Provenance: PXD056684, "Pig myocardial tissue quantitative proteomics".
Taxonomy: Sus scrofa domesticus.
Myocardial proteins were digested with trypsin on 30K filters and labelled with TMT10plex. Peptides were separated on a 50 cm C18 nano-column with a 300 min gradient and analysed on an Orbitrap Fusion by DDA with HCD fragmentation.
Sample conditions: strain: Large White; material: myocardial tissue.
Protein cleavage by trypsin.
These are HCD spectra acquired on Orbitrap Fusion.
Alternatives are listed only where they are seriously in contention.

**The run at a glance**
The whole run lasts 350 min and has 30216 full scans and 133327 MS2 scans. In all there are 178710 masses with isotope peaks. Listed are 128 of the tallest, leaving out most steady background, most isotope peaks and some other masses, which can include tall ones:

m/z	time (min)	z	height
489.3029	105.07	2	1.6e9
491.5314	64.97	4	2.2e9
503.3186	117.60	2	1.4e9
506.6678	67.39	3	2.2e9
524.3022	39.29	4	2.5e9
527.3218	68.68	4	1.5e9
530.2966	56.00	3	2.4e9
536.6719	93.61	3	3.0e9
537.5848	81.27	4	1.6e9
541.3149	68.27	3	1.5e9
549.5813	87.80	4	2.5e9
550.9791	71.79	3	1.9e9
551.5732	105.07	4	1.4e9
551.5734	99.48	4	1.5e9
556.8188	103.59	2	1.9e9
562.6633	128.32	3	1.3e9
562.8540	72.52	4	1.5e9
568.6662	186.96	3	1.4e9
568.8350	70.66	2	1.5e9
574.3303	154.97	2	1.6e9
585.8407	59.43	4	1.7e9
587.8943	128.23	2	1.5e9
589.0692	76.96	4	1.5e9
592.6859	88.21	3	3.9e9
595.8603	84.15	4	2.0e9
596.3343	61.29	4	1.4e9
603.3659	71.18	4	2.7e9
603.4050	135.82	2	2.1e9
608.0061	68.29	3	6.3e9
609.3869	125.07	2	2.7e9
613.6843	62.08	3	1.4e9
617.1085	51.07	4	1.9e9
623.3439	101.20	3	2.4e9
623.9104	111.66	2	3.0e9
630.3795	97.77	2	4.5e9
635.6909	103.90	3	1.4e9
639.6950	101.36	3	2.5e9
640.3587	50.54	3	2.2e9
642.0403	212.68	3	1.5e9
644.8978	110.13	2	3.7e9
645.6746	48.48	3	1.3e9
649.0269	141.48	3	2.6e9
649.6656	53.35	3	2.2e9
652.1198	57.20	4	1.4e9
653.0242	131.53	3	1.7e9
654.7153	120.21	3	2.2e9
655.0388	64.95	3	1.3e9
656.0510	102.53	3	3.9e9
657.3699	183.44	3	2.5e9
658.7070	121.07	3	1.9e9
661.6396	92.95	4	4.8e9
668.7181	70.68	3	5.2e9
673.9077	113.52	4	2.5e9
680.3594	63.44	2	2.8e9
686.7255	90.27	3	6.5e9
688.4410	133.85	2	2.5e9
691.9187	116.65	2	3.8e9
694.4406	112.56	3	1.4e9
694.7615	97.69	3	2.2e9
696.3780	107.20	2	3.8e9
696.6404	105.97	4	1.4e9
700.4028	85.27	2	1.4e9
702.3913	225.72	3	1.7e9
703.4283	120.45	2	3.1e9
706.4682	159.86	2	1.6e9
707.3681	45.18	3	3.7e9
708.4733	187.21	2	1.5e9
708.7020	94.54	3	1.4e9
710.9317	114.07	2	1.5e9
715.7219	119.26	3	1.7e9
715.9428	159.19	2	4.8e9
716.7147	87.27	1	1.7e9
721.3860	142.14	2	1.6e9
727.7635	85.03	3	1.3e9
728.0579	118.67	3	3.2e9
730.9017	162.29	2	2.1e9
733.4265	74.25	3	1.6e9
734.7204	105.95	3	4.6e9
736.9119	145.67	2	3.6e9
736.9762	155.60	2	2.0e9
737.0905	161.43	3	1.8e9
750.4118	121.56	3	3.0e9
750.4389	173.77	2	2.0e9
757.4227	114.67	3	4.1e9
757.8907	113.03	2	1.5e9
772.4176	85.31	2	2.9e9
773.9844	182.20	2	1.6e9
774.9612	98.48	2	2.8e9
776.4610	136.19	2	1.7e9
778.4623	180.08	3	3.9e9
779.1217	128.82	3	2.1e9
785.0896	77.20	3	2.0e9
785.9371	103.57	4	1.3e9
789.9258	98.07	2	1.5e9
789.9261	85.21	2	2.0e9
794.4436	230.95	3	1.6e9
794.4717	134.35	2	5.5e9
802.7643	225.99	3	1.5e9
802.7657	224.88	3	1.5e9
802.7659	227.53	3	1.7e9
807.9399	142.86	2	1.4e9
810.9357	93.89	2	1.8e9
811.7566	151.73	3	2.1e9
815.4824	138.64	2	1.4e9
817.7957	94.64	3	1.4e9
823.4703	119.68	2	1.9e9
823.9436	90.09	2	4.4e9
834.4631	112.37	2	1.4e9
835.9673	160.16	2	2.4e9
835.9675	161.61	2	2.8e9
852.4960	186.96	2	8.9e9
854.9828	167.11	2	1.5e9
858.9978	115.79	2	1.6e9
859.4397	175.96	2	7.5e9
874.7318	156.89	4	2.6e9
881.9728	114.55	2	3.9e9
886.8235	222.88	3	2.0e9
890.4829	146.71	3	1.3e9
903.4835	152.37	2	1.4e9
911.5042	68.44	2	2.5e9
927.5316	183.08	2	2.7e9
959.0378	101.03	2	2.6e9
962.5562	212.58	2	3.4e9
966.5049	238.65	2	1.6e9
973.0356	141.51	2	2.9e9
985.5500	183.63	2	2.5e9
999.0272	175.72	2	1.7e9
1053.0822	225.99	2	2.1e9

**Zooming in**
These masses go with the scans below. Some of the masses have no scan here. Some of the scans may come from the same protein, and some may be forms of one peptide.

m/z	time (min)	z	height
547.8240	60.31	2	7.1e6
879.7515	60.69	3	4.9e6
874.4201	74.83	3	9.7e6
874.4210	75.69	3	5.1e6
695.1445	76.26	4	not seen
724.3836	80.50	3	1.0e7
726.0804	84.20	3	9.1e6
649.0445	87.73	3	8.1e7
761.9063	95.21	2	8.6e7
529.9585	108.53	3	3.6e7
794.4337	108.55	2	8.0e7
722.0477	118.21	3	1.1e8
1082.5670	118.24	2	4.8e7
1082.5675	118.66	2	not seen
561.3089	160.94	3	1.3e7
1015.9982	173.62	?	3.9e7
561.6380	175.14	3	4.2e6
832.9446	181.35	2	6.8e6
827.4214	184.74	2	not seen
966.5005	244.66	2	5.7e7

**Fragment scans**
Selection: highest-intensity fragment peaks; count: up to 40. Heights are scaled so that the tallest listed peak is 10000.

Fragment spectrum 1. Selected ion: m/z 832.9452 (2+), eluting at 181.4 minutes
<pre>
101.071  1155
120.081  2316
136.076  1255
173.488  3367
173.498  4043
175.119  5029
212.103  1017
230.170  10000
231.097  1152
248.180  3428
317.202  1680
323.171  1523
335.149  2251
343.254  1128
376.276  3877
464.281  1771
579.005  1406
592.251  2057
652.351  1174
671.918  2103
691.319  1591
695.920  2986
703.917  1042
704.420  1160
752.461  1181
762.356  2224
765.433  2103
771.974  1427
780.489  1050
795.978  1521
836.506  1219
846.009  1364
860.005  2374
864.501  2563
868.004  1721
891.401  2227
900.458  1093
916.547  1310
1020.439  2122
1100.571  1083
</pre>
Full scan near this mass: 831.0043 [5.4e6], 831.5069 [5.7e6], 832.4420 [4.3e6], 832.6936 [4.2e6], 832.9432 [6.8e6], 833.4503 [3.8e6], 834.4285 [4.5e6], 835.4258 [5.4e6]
Peak assignments:
* 175.119 = y1
* 900.458 = y8
* 1100.571 = y10
* 317.202 = b1
* 652.351 = b4
* 765.433 = b5
* 864.501 = b6
* 836.506 = a6
* 120.081 = immonium F
* 230.170 = cleaved tag
Best candidate: (+229.16)-SFTSLVFPN(-17.03)GVER
Chance of being right: 0.70
Other candidates: other (prob. 0.30)
From: Titin (A0A8D1CN76), if the peptide is right

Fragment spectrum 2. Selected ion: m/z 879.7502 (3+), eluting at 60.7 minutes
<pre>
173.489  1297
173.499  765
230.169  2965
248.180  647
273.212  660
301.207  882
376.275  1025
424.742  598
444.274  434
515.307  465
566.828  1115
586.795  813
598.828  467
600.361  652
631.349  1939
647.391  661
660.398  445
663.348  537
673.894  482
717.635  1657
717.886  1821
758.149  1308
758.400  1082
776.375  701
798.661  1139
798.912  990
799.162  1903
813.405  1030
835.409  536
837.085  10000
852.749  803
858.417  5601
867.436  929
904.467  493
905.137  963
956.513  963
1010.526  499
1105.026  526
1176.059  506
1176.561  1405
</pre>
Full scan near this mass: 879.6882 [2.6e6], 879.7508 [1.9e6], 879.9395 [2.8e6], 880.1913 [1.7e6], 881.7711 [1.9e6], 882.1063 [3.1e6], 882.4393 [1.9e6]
Peak assignments:
* 376.275 = y1
* 598.828 = y8²⁺
* 663.348 = y9²⁺
* 301.207 = b1
* 647.391 = y4-CH4SO
* 566.828 = y8-CH4SO²⁺
* 631.349 = y9-CH4SO²⁺
* 776.375 = b5-CH4SO
* 273.212 = a1
* 858.417 = parent-CH4SO³⁺
* 230.169 = cleaved tag
Best candidate: (+229.16)-AM(+15.99)NYDEEVDETREVSM(+15.99)TK(+229.16)
Chance of being right: 0.60
Other candidates: other (prob. 0.40)
From: Titin (A0A8D1CN76), if the peptide is right

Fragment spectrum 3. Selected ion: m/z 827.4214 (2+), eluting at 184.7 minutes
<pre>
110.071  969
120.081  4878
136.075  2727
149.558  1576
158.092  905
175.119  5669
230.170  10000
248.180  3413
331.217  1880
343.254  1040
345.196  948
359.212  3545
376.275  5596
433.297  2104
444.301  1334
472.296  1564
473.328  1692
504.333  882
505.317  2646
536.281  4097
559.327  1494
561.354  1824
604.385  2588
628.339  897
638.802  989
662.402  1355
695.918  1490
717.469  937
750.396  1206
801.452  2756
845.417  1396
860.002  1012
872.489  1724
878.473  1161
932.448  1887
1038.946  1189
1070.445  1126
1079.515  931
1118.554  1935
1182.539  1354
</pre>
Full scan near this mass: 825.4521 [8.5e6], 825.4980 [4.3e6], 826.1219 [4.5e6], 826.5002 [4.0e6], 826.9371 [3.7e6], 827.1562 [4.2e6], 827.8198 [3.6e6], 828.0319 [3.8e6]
Peak assignments:
* 175.119 = y1
* 536.281 = y4
* 1182.539 = y10
* 359.212 = b1
* 472.296 = b2
* 559.327 = b3
* 801.452 = b5
* 872.489 = b6
* 1118.554 = b8
* 158.092 = y1-NH3
* 331.217 = a1
* 444.301 = a2
* 120.081 = immonium F
* 230.170 = cleaved tag
Best candidate: (+229.16)-EISLEAMDFVDR
Chance of being right: 0.99
Other candidates: none found
From: Titin (A0A8D1CN76)

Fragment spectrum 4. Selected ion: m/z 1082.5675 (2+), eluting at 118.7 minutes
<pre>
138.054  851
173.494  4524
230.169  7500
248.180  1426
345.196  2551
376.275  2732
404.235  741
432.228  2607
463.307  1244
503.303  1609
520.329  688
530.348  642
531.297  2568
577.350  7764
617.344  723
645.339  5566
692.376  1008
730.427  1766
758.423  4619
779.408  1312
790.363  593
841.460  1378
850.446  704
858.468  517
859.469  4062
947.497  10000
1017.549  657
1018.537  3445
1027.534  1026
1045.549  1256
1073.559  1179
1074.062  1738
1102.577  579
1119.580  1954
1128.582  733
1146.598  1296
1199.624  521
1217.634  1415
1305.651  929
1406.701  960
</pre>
Peak assignments:
* 376.275 = y1
* 463.307 = y2
* 520.329 = y3
* 577.350 = y4
* 692.376 = y5
* 779.408 = y6
* 850.446 = y7
* 947.497 = y8
* 1018.537 = y9
* 1119.580 = y10
* 1305.651 = y11
* 1406.701 = y12
* 345.196 = b1
* 432.228 = b2
* 531.297 = b3
* 645.339 = b4
* 758.423 = b5
* 859.469 = b6
* 1045.549 = b7
* 1146.598 = b8
* 1217.634 = b9
* 841.460 = b6-H2O
* 1027.534 = b7-H2O
* 1128.582 = b8-H2O
* 1199.624 = b9-H2O
* 404.235 = a2
* 503.303 = a3
* 617.344 = a4
* 730.427 = a5
* 1017.549 = a7
* 1073.559 = parent-H2O²⁺
* 1074.062 = parent-NH3²⁺
* 230.169 = cleaved tag
Best candidate: (+229.16)-DSVNLTWTAPASDGGSK(+229.16)
Chance of being right: 0.99
Other candidates: none found
From: Titin (A0A8D1CN76)

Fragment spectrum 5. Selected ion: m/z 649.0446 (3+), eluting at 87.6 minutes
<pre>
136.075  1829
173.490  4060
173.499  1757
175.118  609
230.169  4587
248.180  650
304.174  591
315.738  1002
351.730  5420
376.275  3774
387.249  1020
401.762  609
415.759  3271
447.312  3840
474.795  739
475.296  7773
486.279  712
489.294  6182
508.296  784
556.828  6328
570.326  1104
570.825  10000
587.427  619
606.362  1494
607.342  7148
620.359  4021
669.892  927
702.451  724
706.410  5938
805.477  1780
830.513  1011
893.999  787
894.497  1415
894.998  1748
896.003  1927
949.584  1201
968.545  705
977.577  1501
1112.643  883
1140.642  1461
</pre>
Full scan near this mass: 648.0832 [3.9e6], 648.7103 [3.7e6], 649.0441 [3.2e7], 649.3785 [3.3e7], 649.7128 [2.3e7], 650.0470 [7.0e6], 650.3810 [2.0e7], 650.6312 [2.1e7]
Peak assignments:
* 376.275 = y1
* 447.312 = y2
* 607.342 = y3
* 304.174 = y3²⁺
* 706.410 = y4
* 805.477 = y5
* 968.545 = y6
* 587.427 = b1
* 702.451 = b2
* 351.730 = b2²⁺
* 387.249 = b3²⁺
* 830.513 = b4
* 415.759 = b4²⁺
* 977.577 = b5
* 489.294 = b5²⁺
* 1140.642 = b6
* 570.825 = b6²⁺
* 620.359 = b7²⁺
* 669.892 = b8²⁺
* 949.584 = a5
* 1112.643 = a6
* 136.075 = immonium Y
* 230.169 = cleaved tag
Best candidate: (+229.16)-K(+229.16)DAGFYVVC(+57.02)AK(+229.16)
Chance of being right: 0.99
Other candidates: none found
From: Titin (A0A8D1CN76)

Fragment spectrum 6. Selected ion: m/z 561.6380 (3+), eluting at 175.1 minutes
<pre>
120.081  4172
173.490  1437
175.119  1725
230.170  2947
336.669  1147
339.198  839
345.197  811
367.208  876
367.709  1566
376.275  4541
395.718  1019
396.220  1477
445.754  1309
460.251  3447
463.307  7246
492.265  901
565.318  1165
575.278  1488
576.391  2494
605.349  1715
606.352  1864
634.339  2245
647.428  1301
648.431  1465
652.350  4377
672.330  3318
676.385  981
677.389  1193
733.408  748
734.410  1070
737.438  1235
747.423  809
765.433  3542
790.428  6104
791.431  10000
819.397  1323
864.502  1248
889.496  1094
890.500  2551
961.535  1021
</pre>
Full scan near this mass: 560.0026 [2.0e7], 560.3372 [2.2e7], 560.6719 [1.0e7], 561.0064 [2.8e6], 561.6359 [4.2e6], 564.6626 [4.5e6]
Peak assignments:
* 175.119 = y1
* 460.251 = y4
* 575.278 = y5
* 672.330 = y6
* 336.669 = y6²⁺
* 819.397 = y7
* 565.318 = b3
* 652.350 = b4
* 765.433 = b5
* 864.502 = b6
* 634.339 = b4-H2O
* 747.423 = b5-H2O
* 737.438 = a5
* 120.081 = immonium F
* 230.170 = cleaved tag
Best candidate: (+229.16)-SFTSLVFPN(+0.98)GVER
Chance of being right: 0.99
Other candidates: none found
From: Titin (A0A8D1CN76)

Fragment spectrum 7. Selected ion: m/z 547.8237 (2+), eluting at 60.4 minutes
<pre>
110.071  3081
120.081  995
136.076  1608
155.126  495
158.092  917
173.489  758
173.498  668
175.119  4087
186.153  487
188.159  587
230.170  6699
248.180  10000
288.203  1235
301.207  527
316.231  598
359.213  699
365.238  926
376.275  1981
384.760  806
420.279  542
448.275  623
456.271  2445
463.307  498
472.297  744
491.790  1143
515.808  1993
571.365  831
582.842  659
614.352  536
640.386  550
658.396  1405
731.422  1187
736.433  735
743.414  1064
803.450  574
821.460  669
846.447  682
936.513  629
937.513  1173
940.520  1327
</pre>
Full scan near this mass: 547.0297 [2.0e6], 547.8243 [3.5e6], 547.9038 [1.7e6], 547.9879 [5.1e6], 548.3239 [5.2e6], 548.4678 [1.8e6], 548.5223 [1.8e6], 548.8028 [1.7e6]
Peak assignments:
* 175.119 = y1
* 736.433 = y6
* 359.213 = b1
* 472.297 = b2
* 571.365 = b3
* 658.396 = b4
* 821.460 = b5
* 158.092 = y1-NH3
* 640.386 = b4-H2O
* 803.450 = b5-H2O
* 136.076 = immonium Y
* 230.170 = cleaved tag
Best candidate: (+229.16)-EIVSYVR
Chance of being right: 0.98
Other candidates: none found
From: Titin (A0A8D1CN76)

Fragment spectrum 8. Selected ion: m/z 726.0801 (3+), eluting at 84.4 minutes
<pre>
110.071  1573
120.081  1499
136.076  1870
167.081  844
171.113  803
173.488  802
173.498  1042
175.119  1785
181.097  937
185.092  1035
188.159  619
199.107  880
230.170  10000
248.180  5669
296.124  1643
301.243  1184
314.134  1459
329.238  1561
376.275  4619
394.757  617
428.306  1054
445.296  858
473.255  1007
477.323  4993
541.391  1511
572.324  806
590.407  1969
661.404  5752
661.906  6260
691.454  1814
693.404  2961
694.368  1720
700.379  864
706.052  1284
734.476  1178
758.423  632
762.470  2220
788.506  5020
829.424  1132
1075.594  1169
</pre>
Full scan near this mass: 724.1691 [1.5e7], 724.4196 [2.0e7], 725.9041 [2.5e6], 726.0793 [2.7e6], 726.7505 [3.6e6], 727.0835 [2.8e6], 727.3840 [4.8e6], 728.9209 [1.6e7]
Peak assignments:
* 376.275 = y1
* 477.323 = y2
* 590.407 = y3
* 691.454 = y4
* 788.506 = y5
* 394.757 = y5²⁺
* 762.470 = b5
* 1075.594 = b8
* 734.476 = a5
* 296.124 = int(PSE-H2O)
* 314.134 = int(PSE)
* 120.081 = immonium F
* 230.170 = cleaved tag
Best candidate: FGLSK(+229.16)PSEPSEPTITK(+229.16)
Chance of being right: 0.90
Other candidates: none found
From: Titin (A0A8D1CN76)

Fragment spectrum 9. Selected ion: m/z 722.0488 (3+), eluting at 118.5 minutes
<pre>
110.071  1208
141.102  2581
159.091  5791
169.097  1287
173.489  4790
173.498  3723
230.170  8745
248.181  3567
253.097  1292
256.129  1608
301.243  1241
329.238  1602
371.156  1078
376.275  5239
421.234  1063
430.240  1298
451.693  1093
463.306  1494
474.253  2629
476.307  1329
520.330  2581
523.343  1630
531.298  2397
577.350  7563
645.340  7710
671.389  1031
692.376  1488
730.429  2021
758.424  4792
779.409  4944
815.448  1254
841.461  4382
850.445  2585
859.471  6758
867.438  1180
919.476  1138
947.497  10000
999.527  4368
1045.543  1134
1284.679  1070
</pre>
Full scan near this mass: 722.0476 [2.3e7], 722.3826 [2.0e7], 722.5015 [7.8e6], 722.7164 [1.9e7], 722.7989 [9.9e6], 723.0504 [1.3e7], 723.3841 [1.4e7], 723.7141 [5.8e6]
The same neutral mass as scan 4, at another charge and at about the same time. Shared peaks include that scan's y1, y2, y3, y4, y5, y6, y7 and y8.
Peak assignments:
* 376.275 = y1
* 463.306 = y2
* 520.330 = y3
* 577.350 = y4
* 692.376 = y5
* 779.409 = y6
* 850.445 = y7
* 947.497 = y8
* 474.253 = y8²⁺
* 531.298 = b3
* 645.340 = b4
* 758.424 = b5
* 859.471 = b6
* 1045.543 = b7
* 841.461 = b6-H2O
* 730.429 = a5
* 141.102 = int(AP-CO)
* 169.097 = int(AP)
* 256.129 = int(PAS)
* 371.156 = int(PASD)
* 159.091 = immonium W
* 230.170 = cleaved tag
Best candidate: (+229.16)-DSVNLTWTAPASDGGSK(+229.16)
Chance of being right: 0.99
Other candidates: none found
From: Titin (A0A8D1CN76)

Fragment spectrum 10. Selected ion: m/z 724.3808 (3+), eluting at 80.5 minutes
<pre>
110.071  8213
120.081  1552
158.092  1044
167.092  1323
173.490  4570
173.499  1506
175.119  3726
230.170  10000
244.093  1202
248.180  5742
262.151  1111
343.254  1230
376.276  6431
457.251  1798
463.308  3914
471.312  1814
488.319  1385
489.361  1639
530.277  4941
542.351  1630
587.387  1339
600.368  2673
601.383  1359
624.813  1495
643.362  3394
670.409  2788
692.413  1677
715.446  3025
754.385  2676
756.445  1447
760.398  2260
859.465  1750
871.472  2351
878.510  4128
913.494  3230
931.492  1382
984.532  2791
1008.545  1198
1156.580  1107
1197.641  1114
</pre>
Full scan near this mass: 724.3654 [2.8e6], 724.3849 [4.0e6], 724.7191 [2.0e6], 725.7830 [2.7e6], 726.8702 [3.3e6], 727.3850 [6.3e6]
Peak assignments:
* 175.119 = y1
* 488.319 = y4
* 587.387 = y5
* 715.446 = y6
* 878.510 = y7
* 530.277 = b3
* 643.362 = b4
* 756.445 = b5
* 871.472 = b6
* 1156.580 = b9
* 158.092 = y1-NH3
* 110.071 = immonium H
* 230.170 = cleaved tag
Best candidate: (+229.16)-GQDLIDNNGHYQVIVTR
Chance of being right: 0.90
Other candidates: none found
From: Titin (A0A8D1CN76)
Probable second peptide in the scan: (+229.16)-LQAQQDAVNIVC(+57.02)HSK(+229.16), 3+, precursor 723.73. Ions: y1 376.276, y2 463.308, b2 471.312, b3 542.351, y3 600.368, b4 670.409, y4 760.398, y5 859.465, b6 913.494, b7 984.532, b9 1197.641

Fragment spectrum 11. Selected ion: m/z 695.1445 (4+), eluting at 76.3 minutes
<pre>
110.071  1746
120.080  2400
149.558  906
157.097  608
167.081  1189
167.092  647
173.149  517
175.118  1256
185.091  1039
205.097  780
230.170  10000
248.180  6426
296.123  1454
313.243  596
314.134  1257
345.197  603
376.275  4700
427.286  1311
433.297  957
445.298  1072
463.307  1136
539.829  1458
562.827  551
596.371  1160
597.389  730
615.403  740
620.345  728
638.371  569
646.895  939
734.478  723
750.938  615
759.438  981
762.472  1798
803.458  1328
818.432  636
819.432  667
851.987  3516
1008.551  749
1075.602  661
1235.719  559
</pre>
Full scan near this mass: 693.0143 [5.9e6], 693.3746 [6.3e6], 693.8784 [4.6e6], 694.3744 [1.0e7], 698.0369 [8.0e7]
Relative to scan 8, the neutral mass is about 601.33 Da heavier. The peaks in common include scan 8's b5, b8 and y1.
Peak assignments:
* 376.275 = y1
* 620.345 = y3
* 539.829 = y5²⁺
* 596.371 = y6²⁺
* 646.895 = y7²⁺
* 803.458 = y10²⁺
* 851.987 = y11²⁺
* 1008.551 = y14²⁺
* 205.097 = b2
* 762.472 = b5
* 1075.602 = b8
* 750.938 = y9-H2O²⁺
* 734.478 = a5
* 296.123 = int(PSE-H2O)
* 314.134 = int(PSE)
* 615.403 = int(GLSK(+229.16))
* 120.080 = immonium F
* 230.170 = cleaved tag
Best candidate: FGLSK(+229.16)PSEPSEPTITK(+229.16)EDK(+229.16)
Chance of being right: 0.99
Other candidates: none found
From: Titin (A0A8D1CN76)

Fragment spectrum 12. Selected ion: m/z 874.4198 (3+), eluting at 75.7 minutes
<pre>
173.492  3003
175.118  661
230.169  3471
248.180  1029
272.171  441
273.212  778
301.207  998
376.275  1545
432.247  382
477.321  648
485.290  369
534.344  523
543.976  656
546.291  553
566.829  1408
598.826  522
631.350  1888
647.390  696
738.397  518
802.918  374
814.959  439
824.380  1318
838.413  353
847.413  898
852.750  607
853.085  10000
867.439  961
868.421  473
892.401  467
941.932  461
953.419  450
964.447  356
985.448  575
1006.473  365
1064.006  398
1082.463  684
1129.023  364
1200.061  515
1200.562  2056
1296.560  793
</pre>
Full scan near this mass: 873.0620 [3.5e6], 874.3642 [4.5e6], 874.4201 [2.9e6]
Peak assignments:
* 376.275 = y1
* 477.321 = y2
* 598.826 = y8²⁺
* 301.207 = b1
* 432.247 = b2
* 546.291 = b3
* 824.380 = b5
* 953.419 = b6
* 1082.463 = b7
* 1296.560 = b9
* 647.390 = y4-CH4SO
* 566.829 = y8-CH4SO²⁺
* 273.212 = a1
* 853.085 = parent-CH4SO³⁺
* 868.421 = parent-H2O³⁺
* 230.169 = cleaved tag
Best candidate: (+229.16)-AMNYDEEVDETREVSM(+15.99)TK(+229.16)
Chance of being right: 0.99
Other candidates: none found
From: Titin (A0A8D1CN76)

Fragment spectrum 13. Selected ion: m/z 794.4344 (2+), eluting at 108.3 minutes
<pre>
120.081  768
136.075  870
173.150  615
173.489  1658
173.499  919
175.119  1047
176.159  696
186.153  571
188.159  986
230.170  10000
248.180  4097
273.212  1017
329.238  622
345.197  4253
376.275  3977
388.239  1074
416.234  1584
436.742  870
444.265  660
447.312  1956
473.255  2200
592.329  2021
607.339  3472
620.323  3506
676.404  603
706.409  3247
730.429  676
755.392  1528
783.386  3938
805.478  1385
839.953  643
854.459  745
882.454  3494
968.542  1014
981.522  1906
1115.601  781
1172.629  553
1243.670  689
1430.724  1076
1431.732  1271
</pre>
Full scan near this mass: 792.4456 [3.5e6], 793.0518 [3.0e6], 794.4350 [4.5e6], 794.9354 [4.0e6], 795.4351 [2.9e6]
Relative to scan 5, this peptide measures about 357.26 Da lighter. Recurring here: that scan's y1, y2, y3, y4, y5 and y6. Moved by the same mass: that scan's b2 to 345.197 (b1 here), b4 to 473.255 (b3 here), b5 to 620.323 (b4 here), b6 to 783.386 (b5 here).
Peak assignments:
* 376.275 = y1
* 447.312 = y2
* 607.339 = y3
* 706.409 = y4
* 805.478 = y5
* 968.542 = y6
* 1115.601 = y7
* 1172.629 = y8
* 1243.670 = y9
* 345.197 = b1
* 416.234 = b2
* 473.255 = b3
* 620.323 = b4
* 783.386 = b5
* 882.454 = b6
* 981.522 = b7
* 388.239 = a2
* 592.329 = a4
* 755.392 = a5
* 854.459 = a6
* 120.081 = immonium F
* 136.075 = immonium Y
* 230.170 = cleaved tag
Best candidate: (+229.16)-DAGFYVVC(+57.02)AK(+229.16)
Chance of being right: 0.99
Other candidates: none found
From: Titin (A0A8D1CN76)

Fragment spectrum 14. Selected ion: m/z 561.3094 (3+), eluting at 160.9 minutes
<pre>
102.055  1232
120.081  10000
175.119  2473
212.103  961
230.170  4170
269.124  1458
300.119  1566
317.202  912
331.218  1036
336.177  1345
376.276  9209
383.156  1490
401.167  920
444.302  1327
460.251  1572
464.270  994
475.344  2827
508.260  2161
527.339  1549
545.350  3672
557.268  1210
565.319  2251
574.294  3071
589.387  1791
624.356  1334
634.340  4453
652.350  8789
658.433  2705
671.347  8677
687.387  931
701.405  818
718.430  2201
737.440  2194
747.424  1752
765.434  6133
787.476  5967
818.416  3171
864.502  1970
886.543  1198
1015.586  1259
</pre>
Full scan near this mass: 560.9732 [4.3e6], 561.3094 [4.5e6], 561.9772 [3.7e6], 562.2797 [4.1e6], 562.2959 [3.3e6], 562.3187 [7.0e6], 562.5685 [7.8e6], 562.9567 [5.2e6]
Relative to scan 6, the neutral mass is about 0.99 Da lighter. The peaks in common include that scan's b3, b4, b5, b6, y1 and y4. Shifted by that mass, divided by the ion's charge: scan 6's y5 to 574.294, y6 to 671.347, y6²⁺ to 336.177, y7 to 818.416.
Peak assignments:
* 175.119 = y1
* 460.251 = y4
* 574.294 = y5
* 671.347 = y6
* 336.177 = y6²⁺
* 818.416 = y7
* 317.202 = b1
* 464.270 = b2
* 565.319 = b3
* 652.350 = b4
* 765.434 = b5
* 864.502 = b6
* 557.268 = y5-NH3
* 634.340 = b4-H2O
* 747.424 = b5-H2O
* 624.356 = a4
* 737.440 = a5
* 212.103 = int(PN)
* 269.124 = int(PNG)
* 102.055 = immonium E
* 120.081 = immonium F
* 230.170 = cleaved tag
Best candidate: (+229.16)-SFTSLVFPNGVER
Chance of being right: 0.99
Other candidates: none found
From: Titin (A0A8D1CN76)

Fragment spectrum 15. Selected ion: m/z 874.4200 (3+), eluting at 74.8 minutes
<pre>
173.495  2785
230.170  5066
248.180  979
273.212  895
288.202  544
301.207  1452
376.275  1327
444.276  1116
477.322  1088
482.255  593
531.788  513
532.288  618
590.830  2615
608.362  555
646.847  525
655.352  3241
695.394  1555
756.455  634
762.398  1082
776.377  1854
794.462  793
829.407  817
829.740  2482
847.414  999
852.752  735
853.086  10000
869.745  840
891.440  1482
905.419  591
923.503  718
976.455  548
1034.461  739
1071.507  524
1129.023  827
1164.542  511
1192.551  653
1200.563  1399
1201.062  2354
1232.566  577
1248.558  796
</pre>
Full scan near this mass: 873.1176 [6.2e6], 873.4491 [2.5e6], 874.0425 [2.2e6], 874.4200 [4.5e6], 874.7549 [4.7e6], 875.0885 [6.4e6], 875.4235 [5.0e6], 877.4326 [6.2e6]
The same precursor as scan 12. A modification may sit on another residue here, which would move the fragments between the two sites. The peaks in common include that scan's b1, y1 and y2.
Peak assignments:
* 376.275 = y1
* 477.322 = y2
* 608.362 = y3
* 695.394 = y4
* 794.462 = y5
* 923.503 = y6
* 590.830 = y8²⁺
* 655.352 = y9²⁺
* 762.398 = y11²⁺
* 891.440 = y13²⁺
* 301.207 = b1
* 531.788 = y7-NH3²⁺
* 776.377 = b5-CH4SO
* 905.419 = b6-CH4SO
* 1034.461 = b7-CH4SO
* 1248.558 = b9-CH4SO
* 273.212 = a1
* 853.086 = parent-CH4SO³⁺
* 230.170 = cleaved tag
* 532.288 = y7-NH3²⁺ iso1
Best candidate: (+229.16)-AM(+15.99)NYDEEVDETREVSMTK(+229.16)
Chance of being right: 0.99
Other candidates: none found
From: Titin (A0A8D1CN76)

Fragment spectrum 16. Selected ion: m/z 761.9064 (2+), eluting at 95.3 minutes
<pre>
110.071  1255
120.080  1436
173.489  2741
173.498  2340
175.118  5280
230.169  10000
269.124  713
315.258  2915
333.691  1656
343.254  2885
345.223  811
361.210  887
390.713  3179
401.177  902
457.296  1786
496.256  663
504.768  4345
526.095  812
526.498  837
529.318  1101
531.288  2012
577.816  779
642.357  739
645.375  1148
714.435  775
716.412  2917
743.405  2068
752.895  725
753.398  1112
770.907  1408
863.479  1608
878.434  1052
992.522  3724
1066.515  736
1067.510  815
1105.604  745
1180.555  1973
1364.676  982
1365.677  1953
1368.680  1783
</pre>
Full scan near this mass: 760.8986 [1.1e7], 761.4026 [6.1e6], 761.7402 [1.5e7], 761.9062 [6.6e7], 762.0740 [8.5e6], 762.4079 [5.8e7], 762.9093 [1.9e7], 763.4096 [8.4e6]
Peak assignments:
* 175.118 = y1
* 531.288 = y4
* 878.434 = y7
* 1066.515 = y9
* 1180.555 = y10
* 343.254 = b1
* 457.296 = b2
* 645.375 = b4
* 716.412 = b5
* 863.479 = b6
* 992.522 = b7
* 1105.604 = b8
* 401.177 = y3-NH3
* 315.258 = a1
* 752.895 = parent-H2O²⁺
* 753.398 = parent-NH3²⁺
* 120.080 = immonium F
* 230.169 = cleaved tag
* 1067.510 = y9 iso1
Best candidate: (+229.16)-INTSAFELNER
Chance of being right: 0.99
Other candidates: none found
From: Titin (A0A8D1CN76)

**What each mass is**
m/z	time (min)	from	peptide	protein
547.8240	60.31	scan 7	(+229.16)-EIVSYVR	Titin (A0A8D1CN76)
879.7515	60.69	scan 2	(+229.16)-AM(+15.99)NYDEEVDETREVSM(+15.99)TK(+229.16) (uncertain)	Titin (A0A8D1CN76), if the peptide is right
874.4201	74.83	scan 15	(+229.16)-AM(+15.99)NYDEEVDETREVSMTK(+229.16)	Titin (A0A8D1CN76)
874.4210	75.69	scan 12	(+229.16)-AMNYDEEVDETREVSM(+15.99)TK(+229.16)	Titin (A0A8D1CN76)
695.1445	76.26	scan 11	FGLSK(+229.16)PSEPSEPTITK(+229.16)EDK(+229.16)	Titin (A0A8D1CN76)
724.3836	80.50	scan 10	(+229.16)-GQDLIDNNGHYQVIVTR	Titin (A0A8D1CN76)
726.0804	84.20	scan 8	FGLSK(+229.16)PSEPSEPTITK(+229.16)	Titin (A0A8D1CN76)
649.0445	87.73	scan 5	(+229.16)-K(+229.16)DAGFYVVC(+57.02)AK(+229.16)	Titin (A0A8D1CN76)
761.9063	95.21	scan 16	(+229.16)-INTSAFELNER	Titin (A0A8D1CN76)
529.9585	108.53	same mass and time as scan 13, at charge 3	(+229.16)-DAGFYVVC(+57.02)AK(+229.16)	Titin (A0A8D1CN76)
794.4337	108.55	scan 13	(+229.16)-DAGFYVVC(+57.02)AK(+229.16)	Titin (A0A8D1CN76)
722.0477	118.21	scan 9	(+229.16)-DSVNLTWTAPASDGGSK(+229.16)	Titin (A0A8D1CN76)
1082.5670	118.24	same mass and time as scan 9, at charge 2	(+229.16)-DSVNLTWTAPASDGGSK(+229.16)	Titin (A0A8D1CN76)
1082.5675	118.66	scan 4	(+229.16)-DSVNLTWTAPASDGGSK(+229.16)	Titin (A0A8D1CN76)
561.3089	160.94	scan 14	(+229.16)-SFTSLVFPNGVER	Titin (A0A8D1CN76)
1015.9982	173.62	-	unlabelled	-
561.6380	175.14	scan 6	(+229.16)-SFTSLVFPN(+0.98)GVER	Titin (A0A8D1CN76)
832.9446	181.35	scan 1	(+229.16)-SFTSLVFPN(-17.03)GVER (uncertain)	Titin (A0A8D1CN76), if the peptide is right
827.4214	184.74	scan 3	(+229.16)-EISLEAMDFVDR	Titin (A0A8D1CN76)
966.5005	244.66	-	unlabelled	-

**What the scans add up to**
- Scans 3, 4, 5, 6, 7, 8, 9, 10, 11, 12, 13, 14, 15 and 16: 11 peptides of Titin (A0A8D1CN76). These scans cover residues 24661-24701, 24733-24749, 24797-24815, 24818-24835, 24933-24950 and 25070-25081 of its 27023 residues. Scans 1 and 2 may belong here too.